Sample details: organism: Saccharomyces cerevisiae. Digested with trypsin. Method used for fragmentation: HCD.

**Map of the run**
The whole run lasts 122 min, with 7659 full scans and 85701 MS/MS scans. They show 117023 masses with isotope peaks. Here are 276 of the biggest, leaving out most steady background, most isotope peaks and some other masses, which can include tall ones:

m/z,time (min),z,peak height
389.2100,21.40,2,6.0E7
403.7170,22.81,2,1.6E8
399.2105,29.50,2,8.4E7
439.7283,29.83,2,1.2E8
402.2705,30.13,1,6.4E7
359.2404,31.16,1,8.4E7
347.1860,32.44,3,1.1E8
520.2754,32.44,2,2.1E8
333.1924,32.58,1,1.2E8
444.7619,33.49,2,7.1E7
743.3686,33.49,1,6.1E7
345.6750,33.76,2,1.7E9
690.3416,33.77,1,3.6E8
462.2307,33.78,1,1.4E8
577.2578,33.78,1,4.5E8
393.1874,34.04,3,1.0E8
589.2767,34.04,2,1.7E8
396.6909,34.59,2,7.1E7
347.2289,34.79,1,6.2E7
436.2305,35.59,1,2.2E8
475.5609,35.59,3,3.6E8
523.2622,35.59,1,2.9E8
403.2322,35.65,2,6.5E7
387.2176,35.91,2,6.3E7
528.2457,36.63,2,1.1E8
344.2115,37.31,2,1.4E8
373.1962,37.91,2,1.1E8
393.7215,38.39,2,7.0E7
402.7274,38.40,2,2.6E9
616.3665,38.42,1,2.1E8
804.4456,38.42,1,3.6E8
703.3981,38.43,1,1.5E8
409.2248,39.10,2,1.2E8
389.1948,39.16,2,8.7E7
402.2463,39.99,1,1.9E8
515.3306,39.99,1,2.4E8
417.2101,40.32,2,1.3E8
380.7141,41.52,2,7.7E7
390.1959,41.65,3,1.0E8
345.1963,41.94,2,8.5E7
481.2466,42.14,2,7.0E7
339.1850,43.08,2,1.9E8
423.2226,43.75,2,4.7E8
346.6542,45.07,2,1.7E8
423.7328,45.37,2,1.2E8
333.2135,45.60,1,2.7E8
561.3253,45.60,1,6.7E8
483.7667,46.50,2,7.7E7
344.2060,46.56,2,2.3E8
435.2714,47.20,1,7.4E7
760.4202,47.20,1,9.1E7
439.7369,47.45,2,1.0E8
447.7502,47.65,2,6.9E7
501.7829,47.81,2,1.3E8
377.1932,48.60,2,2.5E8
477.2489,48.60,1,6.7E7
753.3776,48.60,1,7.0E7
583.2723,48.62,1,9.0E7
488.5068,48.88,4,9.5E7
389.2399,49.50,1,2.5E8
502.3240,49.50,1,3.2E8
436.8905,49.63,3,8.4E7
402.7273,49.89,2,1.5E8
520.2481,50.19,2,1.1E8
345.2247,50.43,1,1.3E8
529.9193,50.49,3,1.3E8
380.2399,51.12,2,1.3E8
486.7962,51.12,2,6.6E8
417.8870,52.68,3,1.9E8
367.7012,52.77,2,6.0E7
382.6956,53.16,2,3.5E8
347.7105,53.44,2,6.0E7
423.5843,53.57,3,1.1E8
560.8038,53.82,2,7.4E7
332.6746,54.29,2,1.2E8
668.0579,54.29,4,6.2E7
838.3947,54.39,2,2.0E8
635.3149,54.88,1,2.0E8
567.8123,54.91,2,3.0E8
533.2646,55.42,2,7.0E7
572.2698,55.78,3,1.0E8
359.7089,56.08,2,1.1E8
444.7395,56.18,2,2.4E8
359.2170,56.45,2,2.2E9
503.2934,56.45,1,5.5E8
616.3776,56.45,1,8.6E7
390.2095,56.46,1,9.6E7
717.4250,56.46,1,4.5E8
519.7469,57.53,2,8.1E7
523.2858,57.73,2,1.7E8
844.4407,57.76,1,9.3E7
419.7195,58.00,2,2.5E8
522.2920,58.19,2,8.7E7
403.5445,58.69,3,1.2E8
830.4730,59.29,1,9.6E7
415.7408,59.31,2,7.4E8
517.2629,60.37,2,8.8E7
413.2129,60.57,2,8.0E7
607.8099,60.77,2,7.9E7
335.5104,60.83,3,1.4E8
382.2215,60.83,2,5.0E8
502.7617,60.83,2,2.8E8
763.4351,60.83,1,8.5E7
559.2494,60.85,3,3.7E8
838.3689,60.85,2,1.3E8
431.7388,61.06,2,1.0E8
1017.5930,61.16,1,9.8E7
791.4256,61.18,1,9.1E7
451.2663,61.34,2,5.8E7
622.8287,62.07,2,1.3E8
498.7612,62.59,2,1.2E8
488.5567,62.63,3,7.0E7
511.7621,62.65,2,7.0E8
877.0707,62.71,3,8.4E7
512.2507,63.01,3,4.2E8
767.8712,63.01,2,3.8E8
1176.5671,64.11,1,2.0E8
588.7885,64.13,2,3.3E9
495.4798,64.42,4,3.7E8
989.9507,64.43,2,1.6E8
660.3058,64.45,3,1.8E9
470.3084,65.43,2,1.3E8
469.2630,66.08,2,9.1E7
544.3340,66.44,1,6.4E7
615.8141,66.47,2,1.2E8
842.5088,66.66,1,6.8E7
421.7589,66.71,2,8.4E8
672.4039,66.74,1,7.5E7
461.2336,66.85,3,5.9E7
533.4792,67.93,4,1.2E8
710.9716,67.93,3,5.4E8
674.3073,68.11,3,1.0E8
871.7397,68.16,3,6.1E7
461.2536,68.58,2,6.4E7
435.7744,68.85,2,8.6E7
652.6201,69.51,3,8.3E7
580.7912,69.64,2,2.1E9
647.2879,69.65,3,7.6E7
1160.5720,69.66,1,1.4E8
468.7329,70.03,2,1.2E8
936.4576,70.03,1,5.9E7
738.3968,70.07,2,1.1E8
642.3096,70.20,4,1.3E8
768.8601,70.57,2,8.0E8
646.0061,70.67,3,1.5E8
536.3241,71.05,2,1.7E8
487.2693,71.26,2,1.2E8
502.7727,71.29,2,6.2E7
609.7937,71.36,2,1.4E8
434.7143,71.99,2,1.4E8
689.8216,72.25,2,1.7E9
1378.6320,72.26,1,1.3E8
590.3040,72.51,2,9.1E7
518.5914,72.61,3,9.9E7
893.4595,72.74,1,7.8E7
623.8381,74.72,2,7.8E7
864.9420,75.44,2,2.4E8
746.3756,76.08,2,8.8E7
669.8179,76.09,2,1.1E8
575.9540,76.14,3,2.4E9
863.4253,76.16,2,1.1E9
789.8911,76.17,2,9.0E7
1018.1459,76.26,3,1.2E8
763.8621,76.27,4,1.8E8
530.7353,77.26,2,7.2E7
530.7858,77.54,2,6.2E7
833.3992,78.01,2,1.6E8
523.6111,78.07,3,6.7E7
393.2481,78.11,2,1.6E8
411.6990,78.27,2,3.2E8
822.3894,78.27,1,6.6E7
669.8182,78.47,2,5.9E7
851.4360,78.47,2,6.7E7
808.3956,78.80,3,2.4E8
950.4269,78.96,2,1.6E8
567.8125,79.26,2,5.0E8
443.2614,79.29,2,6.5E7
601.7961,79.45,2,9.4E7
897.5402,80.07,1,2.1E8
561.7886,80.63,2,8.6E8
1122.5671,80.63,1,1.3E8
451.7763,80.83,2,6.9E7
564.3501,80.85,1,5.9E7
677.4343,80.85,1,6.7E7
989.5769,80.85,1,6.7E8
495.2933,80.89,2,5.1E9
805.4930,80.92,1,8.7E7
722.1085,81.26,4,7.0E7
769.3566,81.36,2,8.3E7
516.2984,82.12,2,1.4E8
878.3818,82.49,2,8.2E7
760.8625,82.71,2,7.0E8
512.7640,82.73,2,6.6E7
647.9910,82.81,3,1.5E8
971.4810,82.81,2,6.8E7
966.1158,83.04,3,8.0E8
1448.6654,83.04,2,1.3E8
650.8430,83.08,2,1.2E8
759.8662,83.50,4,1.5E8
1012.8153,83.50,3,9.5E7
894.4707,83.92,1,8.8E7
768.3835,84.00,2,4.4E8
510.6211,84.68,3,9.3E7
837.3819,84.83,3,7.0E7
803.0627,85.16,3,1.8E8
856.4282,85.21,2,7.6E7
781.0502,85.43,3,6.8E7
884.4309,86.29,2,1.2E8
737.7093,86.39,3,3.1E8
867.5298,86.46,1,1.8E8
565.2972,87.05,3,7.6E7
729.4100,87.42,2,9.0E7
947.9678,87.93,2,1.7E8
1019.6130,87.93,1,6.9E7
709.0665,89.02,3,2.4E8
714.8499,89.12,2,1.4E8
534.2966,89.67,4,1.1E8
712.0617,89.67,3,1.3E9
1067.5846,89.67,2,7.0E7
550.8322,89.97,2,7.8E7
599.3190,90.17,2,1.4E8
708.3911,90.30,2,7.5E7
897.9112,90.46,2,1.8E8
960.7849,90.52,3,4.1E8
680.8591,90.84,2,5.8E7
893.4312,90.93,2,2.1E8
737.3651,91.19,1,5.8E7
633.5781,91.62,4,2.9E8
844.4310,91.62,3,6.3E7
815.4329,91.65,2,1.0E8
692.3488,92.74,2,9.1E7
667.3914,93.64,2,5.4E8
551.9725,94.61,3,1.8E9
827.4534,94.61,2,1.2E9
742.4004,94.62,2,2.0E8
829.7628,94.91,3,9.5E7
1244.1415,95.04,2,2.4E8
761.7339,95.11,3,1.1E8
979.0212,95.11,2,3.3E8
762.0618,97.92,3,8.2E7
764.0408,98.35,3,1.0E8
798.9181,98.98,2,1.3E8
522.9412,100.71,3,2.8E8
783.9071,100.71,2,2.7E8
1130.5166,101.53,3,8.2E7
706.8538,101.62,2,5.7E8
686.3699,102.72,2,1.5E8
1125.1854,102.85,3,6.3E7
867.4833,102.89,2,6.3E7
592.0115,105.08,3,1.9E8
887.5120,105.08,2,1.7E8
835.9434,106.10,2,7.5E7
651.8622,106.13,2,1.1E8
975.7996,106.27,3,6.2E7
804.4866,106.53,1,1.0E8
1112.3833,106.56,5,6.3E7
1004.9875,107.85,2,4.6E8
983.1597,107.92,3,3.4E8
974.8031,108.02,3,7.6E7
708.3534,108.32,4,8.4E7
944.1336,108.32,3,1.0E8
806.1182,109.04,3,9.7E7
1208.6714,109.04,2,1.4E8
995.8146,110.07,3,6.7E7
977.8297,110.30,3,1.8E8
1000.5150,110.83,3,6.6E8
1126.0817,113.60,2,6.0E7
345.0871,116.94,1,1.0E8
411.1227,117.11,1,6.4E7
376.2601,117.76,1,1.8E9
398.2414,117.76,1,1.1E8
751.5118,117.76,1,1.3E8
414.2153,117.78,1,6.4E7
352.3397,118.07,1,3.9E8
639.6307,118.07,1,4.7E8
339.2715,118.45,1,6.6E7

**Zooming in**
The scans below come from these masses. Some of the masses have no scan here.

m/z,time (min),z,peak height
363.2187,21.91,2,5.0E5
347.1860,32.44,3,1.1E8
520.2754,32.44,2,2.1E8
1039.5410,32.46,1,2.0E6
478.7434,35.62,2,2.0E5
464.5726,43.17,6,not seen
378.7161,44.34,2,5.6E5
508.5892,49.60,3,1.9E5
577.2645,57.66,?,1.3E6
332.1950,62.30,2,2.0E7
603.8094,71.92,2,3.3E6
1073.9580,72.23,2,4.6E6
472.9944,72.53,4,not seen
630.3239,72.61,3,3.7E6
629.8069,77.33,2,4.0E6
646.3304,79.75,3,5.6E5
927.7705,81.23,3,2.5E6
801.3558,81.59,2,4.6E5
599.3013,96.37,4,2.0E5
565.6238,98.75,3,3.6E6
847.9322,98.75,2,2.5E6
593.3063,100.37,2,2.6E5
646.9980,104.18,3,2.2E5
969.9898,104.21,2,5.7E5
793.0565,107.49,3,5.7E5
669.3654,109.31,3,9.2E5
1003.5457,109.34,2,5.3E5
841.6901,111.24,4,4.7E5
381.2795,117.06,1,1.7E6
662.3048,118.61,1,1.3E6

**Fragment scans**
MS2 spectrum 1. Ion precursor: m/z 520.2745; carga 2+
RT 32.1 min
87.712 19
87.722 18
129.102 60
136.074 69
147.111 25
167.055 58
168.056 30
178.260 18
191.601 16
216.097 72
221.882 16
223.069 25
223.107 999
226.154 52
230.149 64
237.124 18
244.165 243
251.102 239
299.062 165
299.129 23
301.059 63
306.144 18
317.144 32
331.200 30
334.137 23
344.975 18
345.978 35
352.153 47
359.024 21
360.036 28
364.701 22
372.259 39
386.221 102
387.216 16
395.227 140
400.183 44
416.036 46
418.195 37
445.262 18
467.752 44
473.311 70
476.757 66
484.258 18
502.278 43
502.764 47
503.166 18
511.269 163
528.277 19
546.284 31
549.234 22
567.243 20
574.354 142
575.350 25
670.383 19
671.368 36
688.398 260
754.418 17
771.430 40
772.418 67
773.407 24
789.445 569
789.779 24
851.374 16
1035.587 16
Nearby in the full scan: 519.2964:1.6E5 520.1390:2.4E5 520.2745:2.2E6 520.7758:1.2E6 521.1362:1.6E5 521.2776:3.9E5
Assignment: SYTNTTKPK - secure
What each peak is:
y1-H2O: 129.102
Y immonium: 136.074
y1: 147.111
internal-TN: 216.097
a2: 223.107
y2-H2O: 226.154
internal-TK: 230.149
y2: 244.165
b2: 251.102
internal-TNT: 317.144
b3-H2O: 334.137
b3: 352.153
y3: 372.259
y7-H2O++: 386.221
y7++: 395.227
internal-TNTT: 418.195
y8-H2O++: 467.752
y4: 473.311
y8++: 476.757
precursor-H2O++: 511.269
b5-H2O: 549.234
b5: 567.243
y5: 574.354
y6-H2O: 670.383
y6-NH3: 671.368
y6: 688.398
y7-H2O: 771.430
y7-NH3: 772.418
y7: 789.445

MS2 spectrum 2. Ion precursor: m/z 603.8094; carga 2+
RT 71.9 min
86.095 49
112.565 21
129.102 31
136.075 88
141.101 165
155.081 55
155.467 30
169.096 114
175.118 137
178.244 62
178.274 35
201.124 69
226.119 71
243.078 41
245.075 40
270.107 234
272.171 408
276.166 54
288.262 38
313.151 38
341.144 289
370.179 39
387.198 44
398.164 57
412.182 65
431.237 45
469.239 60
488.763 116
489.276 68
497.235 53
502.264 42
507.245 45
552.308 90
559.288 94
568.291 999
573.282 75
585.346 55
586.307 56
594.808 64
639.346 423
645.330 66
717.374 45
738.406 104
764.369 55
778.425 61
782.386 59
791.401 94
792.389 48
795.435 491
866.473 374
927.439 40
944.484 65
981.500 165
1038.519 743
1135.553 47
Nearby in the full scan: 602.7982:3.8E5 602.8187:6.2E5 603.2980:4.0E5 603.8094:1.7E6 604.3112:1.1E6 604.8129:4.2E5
Assignment: APGDAGVSYLTR - secure
What each peak is:
L/I immonium: 86.095
Y immonium: 136.075
a2: 141.101
internal-PG: 155.081
b2: 169.096
y1: 175.118
b3: 226.119
internal-PGD: 270.107
y2: 276.166
a4: 313.151
b4: 341.144
internal-PGDAG: 398.164
b5: 412.182
internal-PGDAGV: 497.235
y4: 552.308
y11-H2O++: 559.288
y11++: 568.291
precursor-H2O++: 594.808
y5: 639.346
y6: 738.406
y7: 795.435
y8: 866.473
y9: 981.500
y10: 1038.519

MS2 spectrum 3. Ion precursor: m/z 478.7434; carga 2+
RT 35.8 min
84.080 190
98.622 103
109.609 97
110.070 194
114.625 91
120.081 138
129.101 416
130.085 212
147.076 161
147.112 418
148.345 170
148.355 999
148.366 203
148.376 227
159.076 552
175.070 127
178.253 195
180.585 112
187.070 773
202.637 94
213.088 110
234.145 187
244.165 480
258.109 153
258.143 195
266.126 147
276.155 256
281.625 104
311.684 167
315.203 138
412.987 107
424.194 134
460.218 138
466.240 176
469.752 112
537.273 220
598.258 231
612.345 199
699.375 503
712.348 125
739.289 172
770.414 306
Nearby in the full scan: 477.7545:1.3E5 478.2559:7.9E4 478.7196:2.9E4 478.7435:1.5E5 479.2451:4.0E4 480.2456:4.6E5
Assignment: DAASAGHISK - secure
What each peak is:
K-NH3 immonium: 84.080
H immonium: 110.070
y1-H2O: 129.101
y1-NH3: 130.085
y1: 147.112
a2: 159.076
b2: 187.070
y2: 234.145
b3: 258.109
internal-AGH: 266.126
y6: 612.345
y7: 699.375
y8: 770.414

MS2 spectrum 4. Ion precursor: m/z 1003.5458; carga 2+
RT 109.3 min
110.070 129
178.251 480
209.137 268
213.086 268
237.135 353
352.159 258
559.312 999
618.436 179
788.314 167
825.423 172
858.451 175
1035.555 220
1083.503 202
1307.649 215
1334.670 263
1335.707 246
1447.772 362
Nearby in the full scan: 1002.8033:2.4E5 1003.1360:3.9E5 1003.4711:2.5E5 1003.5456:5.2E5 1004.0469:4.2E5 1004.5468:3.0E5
Assignment: HVDLTIQDLLDAIPDISK - probable
What each peak is:
H immonium: 110.070
a2: 209.137
internal-PD: 213.086
b2: 237.135
b3: 352.159
y5: 559.312
y8: 858.451
b9: 1035.555
b12: 1334.670
b13: 1447.772

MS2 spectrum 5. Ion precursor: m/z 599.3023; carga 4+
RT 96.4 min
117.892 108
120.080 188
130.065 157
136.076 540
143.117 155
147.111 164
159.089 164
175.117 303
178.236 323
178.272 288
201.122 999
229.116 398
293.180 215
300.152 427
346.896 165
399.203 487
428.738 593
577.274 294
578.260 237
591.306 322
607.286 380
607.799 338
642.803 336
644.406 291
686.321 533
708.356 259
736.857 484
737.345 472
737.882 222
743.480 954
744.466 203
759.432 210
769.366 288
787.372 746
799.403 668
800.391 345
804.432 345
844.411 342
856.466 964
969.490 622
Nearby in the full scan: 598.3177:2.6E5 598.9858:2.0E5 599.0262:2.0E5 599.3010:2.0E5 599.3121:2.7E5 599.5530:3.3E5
Assignment: QFGYVILTTSAGIMDHEEARR - probable
What each peak is:
F immonium: 120.080
Y immonium: 136.076
y1: 175.117
y6++: 399.203
b5-H2O: 577.274
b5-NH3: 578.260
y10++: 607.286
y11++: 642.803
y12++: 686.321
b6: 708.356
y13++: 736.857
y14++: 787.372
b7-NH3: 804.432

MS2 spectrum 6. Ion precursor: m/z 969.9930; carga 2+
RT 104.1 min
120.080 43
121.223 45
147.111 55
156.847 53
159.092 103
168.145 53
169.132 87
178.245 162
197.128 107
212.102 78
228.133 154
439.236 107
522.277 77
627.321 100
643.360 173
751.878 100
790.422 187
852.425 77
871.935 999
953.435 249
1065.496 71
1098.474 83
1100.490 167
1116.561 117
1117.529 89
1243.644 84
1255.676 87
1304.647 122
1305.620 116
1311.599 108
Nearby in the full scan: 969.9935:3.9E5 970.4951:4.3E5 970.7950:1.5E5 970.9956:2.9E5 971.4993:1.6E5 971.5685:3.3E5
Assignment: PVPPMLTSPNDFPNWVK - probable
What each peak is:
F immonium: 120.080
y1: 147.111
W immonium: 159.092
a2: 169.132
b2: 197.128
internal-PN: 212.102
internal-PPML: 439.236
b5: 522.277
internal-PPMLTS: 627.321
y5: 643.360
y6: 790.422
y15++: 871.935
y9: 1116.561
y11: 1304.647

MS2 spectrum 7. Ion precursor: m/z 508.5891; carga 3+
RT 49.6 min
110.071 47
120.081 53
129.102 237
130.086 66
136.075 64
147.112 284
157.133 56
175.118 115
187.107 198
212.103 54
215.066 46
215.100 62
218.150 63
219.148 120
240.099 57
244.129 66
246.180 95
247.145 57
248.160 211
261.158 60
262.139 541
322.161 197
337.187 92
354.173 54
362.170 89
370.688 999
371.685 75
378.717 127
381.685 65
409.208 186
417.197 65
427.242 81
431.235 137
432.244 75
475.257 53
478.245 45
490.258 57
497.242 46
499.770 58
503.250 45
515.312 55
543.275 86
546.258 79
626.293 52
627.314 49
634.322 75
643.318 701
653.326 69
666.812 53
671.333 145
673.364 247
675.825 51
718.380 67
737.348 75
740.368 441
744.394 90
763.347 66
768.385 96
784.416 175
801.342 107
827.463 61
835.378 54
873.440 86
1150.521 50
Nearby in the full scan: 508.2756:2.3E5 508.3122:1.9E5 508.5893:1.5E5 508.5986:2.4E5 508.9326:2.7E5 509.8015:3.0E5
Assignment: QQSLGHEAPTNVSR - favoured
What each peak is:
H immonium: 110.071
y1: 175.118
b2-NH3: 240.099
y6++: 337.187
b7-H2O++: 381.685
b8-H2O++: 417.197
y4: 475.257
b5-NH3: 497.242
y12++: 634.322
b13-NH3++: 666.812
y6: 673.364
y7: 744.394
b7-NH3: 763.347
y8: 873.440

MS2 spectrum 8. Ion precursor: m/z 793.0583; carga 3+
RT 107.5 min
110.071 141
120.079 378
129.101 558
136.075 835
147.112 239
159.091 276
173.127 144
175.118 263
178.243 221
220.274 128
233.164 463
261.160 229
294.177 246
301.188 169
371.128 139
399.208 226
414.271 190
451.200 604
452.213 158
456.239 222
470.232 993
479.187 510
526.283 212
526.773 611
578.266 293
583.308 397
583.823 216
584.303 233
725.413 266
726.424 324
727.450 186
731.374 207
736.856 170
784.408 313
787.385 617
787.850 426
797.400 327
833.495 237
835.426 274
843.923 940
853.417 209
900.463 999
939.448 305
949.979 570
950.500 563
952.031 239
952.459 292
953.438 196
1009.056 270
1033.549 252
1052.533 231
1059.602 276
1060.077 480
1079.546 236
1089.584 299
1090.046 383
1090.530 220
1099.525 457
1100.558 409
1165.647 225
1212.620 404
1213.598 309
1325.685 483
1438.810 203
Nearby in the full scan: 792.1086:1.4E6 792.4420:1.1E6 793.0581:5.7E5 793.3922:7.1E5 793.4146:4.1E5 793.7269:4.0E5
Compared with scan 5, the neutral mass is about 17.03 Da lighter. Recurring here: scan 5's y1, y6++, y13++ and y14++.
Assignment: (-17.03)-QFGYVILTTSAGIMDHEEARR - probable
What each peak is:
H immonium: 110.071
F immonium: 120.079
Y immonium: 136.075
y1: 175.118
y6++: 399.208
a4: 451.200
b4: 479.187
b5: 578.266
y13++: 736.856
y14++: 787.385
y6: 797.400
y15-NH3++: 835.426
y15++: 843.923
y16++: 900.463
y17++: 949.979
y10: 1213.598

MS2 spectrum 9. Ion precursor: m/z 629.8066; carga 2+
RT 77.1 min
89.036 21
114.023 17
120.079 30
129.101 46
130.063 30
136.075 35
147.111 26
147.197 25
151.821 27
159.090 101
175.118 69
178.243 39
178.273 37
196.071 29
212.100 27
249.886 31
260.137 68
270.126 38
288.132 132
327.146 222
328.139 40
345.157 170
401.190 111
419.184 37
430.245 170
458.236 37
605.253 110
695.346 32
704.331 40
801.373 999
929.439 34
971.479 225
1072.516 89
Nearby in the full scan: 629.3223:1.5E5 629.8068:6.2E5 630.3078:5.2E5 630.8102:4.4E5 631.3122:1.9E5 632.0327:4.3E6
Assignment: WTGIPVGEEDR - secure
What each peak is:
W immonium: 159.090
y1: 175.118
a2: 260.137
b2-H2O: 270.126
b2: 288.132
b3-H2O: 327.146
b3: 345.157
y7++: 401.190
y3: 419.184
a4: 430.245
b4: 458.236
y5: 605.253
y6: 704.331
y7: 801.373
y9: 971.479
y10: 1072.516

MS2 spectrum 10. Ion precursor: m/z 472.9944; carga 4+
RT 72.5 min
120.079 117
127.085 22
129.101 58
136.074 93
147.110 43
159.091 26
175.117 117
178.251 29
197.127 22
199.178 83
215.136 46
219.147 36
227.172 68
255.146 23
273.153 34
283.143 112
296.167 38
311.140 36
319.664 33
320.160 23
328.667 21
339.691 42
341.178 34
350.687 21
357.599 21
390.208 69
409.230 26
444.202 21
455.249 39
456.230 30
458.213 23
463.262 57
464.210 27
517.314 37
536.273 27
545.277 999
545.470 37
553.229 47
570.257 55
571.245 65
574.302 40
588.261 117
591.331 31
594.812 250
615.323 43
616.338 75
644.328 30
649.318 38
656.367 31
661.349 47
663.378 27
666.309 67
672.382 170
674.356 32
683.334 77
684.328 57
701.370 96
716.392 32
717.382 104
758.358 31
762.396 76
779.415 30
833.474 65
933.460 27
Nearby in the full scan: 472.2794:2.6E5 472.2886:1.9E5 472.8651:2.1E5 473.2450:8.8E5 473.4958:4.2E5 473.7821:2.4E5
Assignment: EKDTNIVFYTSPYRR - secure
What each peak is:
F immonium: 120.079
Y immonium: 136.074
y1: 175.117
internal-FY-CO: 283.143
y4++: 296.167
internal-FY: 311.140
y5++: 339.691
y6++: 390.208
y8-H2O++: 536.273
y8++: 545.277
b5-H2O: 570.257
b5-NH3: 571.245
y4-NH3: 574.302
b5: 588.261
y4: 591.331
y9++: 594.812
y5-NH3: 661.349
b6-H2O: 683.334
b6-NH3: 684.328
y6-NH3: 762.396
y6: 779.415

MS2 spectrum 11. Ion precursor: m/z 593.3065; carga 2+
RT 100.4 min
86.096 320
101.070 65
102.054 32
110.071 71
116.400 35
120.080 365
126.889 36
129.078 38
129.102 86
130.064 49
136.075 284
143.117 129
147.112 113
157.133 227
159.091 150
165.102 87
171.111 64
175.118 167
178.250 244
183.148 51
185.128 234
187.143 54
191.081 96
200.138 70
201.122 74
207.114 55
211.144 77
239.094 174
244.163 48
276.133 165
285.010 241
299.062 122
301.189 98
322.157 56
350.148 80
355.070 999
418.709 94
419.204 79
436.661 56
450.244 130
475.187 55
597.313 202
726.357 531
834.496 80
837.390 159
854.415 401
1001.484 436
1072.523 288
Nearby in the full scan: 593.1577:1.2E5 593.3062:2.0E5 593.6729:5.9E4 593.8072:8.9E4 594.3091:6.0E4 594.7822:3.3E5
Assignment: IAFQEFFQR - secure
What each peak is:
L/I immonium: 86.096
Q immonium: 101.070
E immonium: 102.054
F immonium: 120.080
a2: 157.133
y1: 175.118
b2: 185.128
internal-FQ: 276.133
y6-H2O++: 418.709
y3: 450.244
y4: 597.313
y5: 726.357
y6-NH3: 837.390
y6: 854.415
y7: 1001.484
y8: 1072.523

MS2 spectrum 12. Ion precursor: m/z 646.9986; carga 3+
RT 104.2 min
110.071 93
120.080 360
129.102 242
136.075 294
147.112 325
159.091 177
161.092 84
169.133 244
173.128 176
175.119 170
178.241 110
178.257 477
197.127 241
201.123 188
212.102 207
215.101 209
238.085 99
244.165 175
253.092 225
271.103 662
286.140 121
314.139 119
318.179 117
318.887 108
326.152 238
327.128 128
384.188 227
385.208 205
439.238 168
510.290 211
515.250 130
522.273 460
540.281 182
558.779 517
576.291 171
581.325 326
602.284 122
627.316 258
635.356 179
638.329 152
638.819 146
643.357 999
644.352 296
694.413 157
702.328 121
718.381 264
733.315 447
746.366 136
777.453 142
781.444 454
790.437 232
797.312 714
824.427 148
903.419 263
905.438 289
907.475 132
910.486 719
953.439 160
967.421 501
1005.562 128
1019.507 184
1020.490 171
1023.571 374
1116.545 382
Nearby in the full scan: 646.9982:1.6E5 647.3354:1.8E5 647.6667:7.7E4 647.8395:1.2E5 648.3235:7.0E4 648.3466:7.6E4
Same neutral mass as scan 6, in a different charge state and at about the same time. Recurring here: that scan's b2, b5, y1, y5, y6 and y9.
Assignment: PVPPMLTSPNDFPNWVK - secure
What each peak is:
F immonium: 120.080
y1-H2O: 129.102
y1: 147.112
W immonium: 159.091
a2: 169.133
b2: 197.127
internal-TSP: 286.140
internal-PPM: 326.152
internal-PND: 327.128
internal-PPML: 439.238
b5: 522.273
internal-PPMLT: 540.281
y9++: 558.779
y10++: 602.284
internal-PPMLTS: 627.316
b6: 635.356
y5: 643.357
y6: 790.437
y7: 905.438
y8: 1019.507
y9: 1116.545

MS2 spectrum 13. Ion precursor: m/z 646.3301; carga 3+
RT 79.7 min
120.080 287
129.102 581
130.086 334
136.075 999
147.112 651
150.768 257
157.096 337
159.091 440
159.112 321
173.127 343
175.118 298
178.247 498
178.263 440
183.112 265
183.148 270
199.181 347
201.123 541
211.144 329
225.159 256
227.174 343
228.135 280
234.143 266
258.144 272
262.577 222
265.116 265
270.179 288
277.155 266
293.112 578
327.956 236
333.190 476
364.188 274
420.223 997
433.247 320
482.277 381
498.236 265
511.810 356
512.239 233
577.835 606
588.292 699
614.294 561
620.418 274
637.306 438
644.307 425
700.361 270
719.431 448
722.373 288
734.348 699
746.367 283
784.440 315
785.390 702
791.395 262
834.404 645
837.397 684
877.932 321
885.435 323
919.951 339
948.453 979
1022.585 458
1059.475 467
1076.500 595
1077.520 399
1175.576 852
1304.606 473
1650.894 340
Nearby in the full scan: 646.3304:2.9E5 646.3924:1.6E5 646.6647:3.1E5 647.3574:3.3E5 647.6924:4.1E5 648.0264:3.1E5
Assignment: VGLSLYEVQYNTHTNAK - secure
What each peak is:
a2: 129.102
y1-NH3: 130.086
Y immonium: 136.075
y1: 147.112
b2: 157.096
y2-NH3: 201.123
internal-GLS: 258.144
b3: 270.179
internal-SLY: 364.188
y4: 433.247
y10++: 588.292
y11-NH3++: 644.307
y12++: 734.348
y7: 785.390
y14++: 834.404
y8: 948.453
y9-NH3: 1059.475
y9: 1076.500
y10: 1175.576
y11: 1304.606

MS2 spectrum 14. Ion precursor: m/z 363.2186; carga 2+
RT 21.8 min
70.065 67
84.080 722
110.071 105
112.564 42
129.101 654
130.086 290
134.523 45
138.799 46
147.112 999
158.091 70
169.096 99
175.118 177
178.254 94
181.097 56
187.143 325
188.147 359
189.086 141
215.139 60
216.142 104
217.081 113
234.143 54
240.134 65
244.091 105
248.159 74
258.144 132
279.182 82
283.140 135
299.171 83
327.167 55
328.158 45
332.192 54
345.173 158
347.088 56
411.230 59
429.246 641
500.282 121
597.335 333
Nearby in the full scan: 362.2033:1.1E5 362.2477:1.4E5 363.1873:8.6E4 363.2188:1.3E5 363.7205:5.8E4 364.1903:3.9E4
Assignment: KPAPGQK - secure
What each peak is:
P immonium: 70.065
K-NH3 immonium: 84.080
y1-H2O: 129.101
y1-NH3: 130.086
y1: 147.112
internal-PA: 169.096
y2-NH3: 258.144
b3-H2O: 279.182
internal-PGQ: 283.140
y6++: 299.171
y3: 332.192
y4: 429.246
y5: 500.282
y6: 597.335

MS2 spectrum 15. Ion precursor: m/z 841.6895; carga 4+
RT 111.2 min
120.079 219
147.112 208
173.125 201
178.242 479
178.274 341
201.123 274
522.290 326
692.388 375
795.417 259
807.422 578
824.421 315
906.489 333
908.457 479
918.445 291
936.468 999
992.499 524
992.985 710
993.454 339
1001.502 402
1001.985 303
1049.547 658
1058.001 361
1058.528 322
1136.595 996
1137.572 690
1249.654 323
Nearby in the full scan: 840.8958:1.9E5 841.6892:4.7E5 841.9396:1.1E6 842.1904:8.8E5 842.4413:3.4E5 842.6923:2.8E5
Assignment: GKEEHVLIFDLGGGTFDVSLLSIEDGIFEVK - probable
What each peak is:
F immonium: 120.079
y1: 147.112
internal-SL: 201.123
y4: 522.290
y6: 692.388
y7: 807.422
b8: 906.489
b17++: 908.457
y8-H2O: 918.445
y8: 936.468
b19-H2O++: 992.499
b19-NH3++: 992.985
b19++: 1001.502
y9: 1049.547
y10: 1136.595
y11: 1249.654

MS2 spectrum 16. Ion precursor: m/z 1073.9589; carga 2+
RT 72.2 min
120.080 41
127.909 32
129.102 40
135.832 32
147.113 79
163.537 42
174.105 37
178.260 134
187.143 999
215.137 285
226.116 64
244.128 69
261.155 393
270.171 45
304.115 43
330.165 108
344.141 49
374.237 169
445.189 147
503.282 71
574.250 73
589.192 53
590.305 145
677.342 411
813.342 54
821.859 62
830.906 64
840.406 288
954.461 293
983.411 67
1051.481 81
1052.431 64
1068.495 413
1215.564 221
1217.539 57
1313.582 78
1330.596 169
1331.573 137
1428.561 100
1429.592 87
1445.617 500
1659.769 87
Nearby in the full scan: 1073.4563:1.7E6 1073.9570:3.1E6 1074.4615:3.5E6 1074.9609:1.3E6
Assignment: not identified

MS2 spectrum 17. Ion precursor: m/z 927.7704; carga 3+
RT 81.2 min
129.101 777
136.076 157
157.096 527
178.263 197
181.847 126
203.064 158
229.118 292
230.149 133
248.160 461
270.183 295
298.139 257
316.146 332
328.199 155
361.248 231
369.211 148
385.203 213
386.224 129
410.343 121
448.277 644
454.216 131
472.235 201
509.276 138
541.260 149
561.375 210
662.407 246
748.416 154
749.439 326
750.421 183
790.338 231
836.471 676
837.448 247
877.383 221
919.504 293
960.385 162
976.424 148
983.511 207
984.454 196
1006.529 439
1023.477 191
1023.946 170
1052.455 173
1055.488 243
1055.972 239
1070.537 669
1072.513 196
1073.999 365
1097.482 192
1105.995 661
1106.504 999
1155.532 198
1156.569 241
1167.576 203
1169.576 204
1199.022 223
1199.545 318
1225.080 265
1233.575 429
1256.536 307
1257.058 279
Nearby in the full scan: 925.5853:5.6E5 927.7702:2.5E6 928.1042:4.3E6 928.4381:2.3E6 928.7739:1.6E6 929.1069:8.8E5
Assignment: GVLDSVTDQDSKDSTYSM(+15.99)SSTLSLTK - secure
What each peak is:
a2: 129.101
Y immonium: 136.076
b2: 157.096
internal-LD: 229.118
y2-H2O: 230.149
y2: 248.160
b3: 270.183
y3: 361.248
b4: 385.203
y4: 448.277
b5: 472.235
y6: 662.407
y7: 749.439
y8: 836.471
y9-CH4SO: 919.504
y9: 983.511
y19-CH4SO++: 1023.477
y19++: 1055.488
y10: 1070.537
y20-CH4SO++: 1073.999
y20-NH3++: 1097.482
y20++: 1105.995
y20++ M+1: 1106.504
y21++: 1155.532

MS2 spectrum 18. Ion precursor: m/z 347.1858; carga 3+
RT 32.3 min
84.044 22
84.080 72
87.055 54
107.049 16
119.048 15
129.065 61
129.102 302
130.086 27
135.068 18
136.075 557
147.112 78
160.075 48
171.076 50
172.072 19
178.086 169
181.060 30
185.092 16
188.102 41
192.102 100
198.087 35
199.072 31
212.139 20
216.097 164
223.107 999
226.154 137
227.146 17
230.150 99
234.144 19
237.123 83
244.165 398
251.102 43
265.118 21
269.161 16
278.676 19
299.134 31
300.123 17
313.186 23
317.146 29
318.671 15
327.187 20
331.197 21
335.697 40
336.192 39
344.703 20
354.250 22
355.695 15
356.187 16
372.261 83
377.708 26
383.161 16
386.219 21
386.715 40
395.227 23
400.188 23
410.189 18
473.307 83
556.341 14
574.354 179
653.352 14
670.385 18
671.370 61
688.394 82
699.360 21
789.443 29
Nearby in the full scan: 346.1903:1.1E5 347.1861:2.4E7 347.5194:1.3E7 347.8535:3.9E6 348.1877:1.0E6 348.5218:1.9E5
Same neutral mass as scan 1, at another charge and at about the same time. Recurring here: scan 1's y1, y2, y3, y4, y5, y6, y7 and y7++.
Assignment: SYTNTTKPK - secure
What each peak is:
K-NH3 immonium: 84.080
N immonium: 87.055
y1-H2O: 129.102
y1-NH3: 130.086
Y immonium: 136.075
y1: 147.112
internal-TN-CO: 188.102
internal-TN-H2O: 198.087
internal-TK-H2O: 212.139
internal-TN: 216.097
a2: 223.107
y2-H2O: 226.154
internal-TK: 230.150
internal-YT-CO: 237.123
y2: 244.165
b2: 251.102
internal-YT: 265.118
y5-H2O++: 278.676
internal-TNT-H2O: 299.134
internal-TTK-H2O: 313.186
internal-TNT: 317.146
internal-TTK: 331.197
y6-H2O++: 335.697
y6-NH3++: 336.192
y6++: 344.703
y3-H2O: 354.250
y3: 372.261
y7-H2O++: 386.219
y7-NH3++: 386.715
y7++: 395.227
y4: 473.307
y5-H2O: 556.341
y5: 574.354
y6-H2O: 670.385
y6-NH3: 671.370
y6: 688.394
y7: 789.443

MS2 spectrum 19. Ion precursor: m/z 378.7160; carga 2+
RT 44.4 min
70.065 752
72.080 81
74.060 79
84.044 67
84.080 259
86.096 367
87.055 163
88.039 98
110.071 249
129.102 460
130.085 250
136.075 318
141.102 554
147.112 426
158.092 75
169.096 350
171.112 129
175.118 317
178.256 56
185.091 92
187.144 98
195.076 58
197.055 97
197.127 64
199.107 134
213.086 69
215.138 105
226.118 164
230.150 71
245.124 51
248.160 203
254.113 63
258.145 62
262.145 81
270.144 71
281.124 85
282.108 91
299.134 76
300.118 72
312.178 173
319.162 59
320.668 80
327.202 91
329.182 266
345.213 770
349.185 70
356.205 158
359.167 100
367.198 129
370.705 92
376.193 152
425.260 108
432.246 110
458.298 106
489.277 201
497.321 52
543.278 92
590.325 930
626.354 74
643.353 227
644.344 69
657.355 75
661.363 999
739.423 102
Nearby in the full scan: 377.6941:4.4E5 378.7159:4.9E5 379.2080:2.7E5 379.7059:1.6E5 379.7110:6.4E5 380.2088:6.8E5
Assignment: VPQSPTK - uncertain / VPQSTPK - outside chance
The order of two neighbouring residues is in doubt.
What each peak is for the first candidate:
P immonium: 70.065
V immonium: 72.080
T immonium: 74.060
Q-NH3 immonium: 84.044
K-NH3 immonium: 84.080
y1-H2O: 129.102
y1-NH3: 130.085
y1: 147.112
b2: 197.127
y2-H2O: 230.150
y2: 248.160
y6-NH3++: 320.668
y3-H2O: 327.202
y6++: 329.182
y3: 345.213
y4: 432.246
y5-NH3: 543.278
y6: 657.355

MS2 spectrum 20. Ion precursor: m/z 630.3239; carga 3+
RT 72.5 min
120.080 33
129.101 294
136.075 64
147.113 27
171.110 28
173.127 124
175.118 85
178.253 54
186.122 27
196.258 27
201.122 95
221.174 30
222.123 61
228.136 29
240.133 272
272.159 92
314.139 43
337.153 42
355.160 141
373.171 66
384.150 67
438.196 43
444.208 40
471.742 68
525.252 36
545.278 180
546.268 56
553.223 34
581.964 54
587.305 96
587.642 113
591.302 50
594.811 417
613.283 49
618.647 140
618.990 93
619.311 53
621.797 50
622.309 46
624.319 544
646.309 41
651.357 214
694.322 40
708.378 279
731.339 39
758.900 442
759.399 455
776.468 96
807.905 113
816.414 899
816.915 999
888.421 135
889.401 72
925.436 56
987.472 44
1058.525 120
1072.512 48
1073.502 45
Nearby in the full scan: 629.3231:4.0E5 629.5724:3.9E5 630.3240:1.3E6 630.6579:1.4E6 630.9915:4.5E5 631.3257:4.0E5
Same neutral mass as scan 10, in a different charge state and at about the same time. The peaks in common include scan 10's y1, y8++ and y9++.
Assignment: EKDTNIVFYTSPYRR - secure
What each peak is:
F immonium: 120.080
Y immonium: 136.075
y1: 175.118
internal-NI: 228.136
b2-H2O: 240.133
b3-H2O: 355.160
b3: 373.171
internal-DTNI: 444.208
y7++: 471.742
y8++: 545.278
y9++: 594.811
precursor-H2O+++: 624.319
y10++: 651.357
y11++: 708.378
y12++: 758.900
y12++ M+1: 759.399
y13-NH3++: 807.905
y13++: 816.414
y13++ M+1: 816.915
y8-NH3: 1072.512

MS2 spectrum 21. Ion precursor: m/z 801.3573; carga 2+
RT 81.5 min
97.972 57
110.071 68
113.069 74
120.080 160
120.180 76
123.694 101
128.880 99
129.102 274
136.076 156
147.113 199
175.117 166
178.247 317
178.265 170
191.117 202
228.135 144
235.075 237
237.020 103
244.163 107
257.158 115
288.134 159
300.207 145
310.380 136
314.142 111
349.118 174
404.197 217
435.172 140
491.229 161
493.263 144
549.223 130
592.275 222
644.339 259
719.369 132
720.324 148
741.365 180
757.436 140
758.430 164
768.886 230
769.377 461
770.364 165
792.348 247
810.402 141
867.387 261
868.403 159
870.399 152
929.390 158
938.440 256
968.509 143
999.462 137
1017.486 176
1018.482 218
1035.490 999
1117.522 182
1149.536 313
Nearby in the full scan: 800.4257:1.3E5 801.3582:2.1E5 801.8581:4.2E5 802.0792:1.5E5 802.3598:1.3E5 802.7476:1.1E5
Assignment: AFSM(+15.99)NPAFQTSHTF - secure
What each peak is:
H immonium: 110.071
F immonium: 120.080
a2: 191.117
internal-SM(+15.99): 235.075
b3-H2O: 288.134
internal-SM(+15.99)N: 349.118
y3: 404.197
b4-H2O: 435.172
y4: 491.229
b5-H2O: 549.223
y5: 592.275
y6: 720.324
precursor-H2O++: 792.348
y7: 867.387
y8: 938.440
y9-H2O: 1017.486
y9-NH3: 1018.482
y9: 1035.490
y10: 1149.536

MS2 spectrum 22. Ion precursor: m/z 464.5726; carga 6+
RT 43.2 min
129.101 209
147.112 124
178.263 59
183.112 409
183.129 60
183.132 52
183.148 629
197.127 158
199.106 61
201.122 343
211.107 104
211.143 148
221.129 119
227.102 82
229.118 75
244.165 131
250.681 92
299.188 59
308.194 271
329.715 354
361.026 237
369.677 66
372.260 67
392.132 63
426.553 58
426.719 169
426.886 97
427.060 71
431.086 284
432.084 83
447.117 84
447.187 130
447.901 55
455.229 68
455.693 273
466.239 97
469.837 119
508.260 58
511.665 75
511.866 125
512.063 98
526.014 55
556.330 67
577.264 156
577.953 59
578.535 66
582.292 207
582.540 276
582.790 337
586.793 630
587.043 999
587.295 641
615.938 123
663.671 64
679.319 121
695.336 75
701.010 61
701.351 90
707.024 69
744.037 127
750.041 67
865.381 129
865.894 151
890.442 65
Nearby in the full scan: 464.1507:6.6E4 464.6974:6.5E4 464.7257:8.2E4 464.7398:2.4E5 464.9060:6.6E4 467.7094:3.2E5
Assignment: none found

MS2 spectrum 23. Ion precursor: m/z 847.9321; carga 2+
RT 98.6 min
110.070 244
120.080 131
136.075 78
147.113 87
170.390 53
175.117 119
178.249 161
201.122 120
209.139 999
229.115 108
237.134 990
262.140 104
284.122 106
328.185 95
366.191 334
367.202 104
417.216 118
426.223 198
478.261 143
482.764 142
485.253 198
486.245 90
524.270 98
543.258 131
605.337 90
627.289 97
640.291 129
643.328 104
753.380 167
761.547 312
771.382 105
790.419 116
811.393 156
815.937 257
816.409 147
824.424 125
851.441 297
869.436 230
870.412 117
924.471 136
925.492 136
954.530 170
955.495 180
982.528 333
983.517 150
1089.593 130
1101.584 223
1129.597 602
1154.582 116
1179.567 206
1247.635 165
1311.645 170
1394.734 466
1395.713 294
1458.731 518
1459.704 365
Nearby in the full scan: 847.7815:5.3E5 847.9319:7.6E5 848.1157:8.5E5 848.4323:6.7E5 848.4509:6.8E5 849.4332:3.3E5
Assignment: HVFSATQLAAM(+15.99)FIDK - secure
What each peak is:
H immonium: 110.070
F immonium: 120.080
y1: 147.113
a2: 209.139
b2: 237.134
y2: 262.140
b3-H2O: 366.191
b9++: 478.261
b5-H2O: 524.270
b6: 643.328
b7-H2O: 753.380
b7: 771.382
y7: 811.393
precursor-CH4SO++: 815.937
y8: 924.471
b9: 955.495
y10-CH4SO: 1089.593
y12: 1311.645
y13-CH4SO: 1394.734
y13: 1458.731

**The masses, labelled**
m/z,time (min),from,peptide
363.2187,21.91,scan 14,KPAPGQK
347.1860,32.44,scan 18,SYTNTTKPK
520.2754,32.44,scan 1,SYTNTTKPK
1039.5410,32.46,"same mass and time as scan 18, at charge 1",SYTNTTKPK
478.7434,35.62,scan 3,DAASAGHISK
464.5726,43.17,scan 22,unknown
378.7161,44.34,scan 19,VPQSPTK (only a guess)
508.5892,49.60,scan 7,QQSLGHEAPTNVSR (uncertain)
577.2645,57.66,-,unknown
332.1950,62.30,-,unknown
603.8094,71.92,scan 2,APGDAGVSYLTR
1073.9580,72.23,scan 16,unknown
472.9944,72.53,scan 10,EKDTNIVFYTSPYRR
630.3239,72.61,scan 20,EKDTNIVFYTSPYRR
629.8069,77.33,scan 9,WTGIPVGEEDR
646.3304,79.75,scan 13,VGLSLYEVQYNTHTNAK
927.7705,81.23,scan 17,GVLDSVTDQDSKDSTYSM(+15.99)SSTLSLTK
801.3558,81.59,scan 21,AFSM(+15.99)NPAFQTSHTF
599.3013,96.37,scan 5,QFGYVILTTSAGIMDHEEARR
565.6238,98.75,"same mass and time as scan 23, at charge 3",HVFSATQLAAM(+15.99)FIDK
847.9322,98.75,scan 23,HVFSATQLAAM(+15.99)FIDK
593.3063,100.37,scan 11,IAFQEFFQR
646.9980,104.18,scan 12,PVPPMLTSPNDFPNWVK
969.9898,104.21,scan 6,PVPPMLTSPNDFPNWVK
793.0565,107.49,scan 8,(-17.03)-QFGYVILTTSAGIMDHEEARR
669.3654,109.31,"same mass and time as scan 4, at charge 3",HVDLTIQDLLDAIPDISK
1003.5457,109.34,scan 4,HVDLTIQDLLDAIPDISK
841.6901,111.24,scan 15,GKEEHVLIFDLGGGTFDVSLLSIEDGIFEVK
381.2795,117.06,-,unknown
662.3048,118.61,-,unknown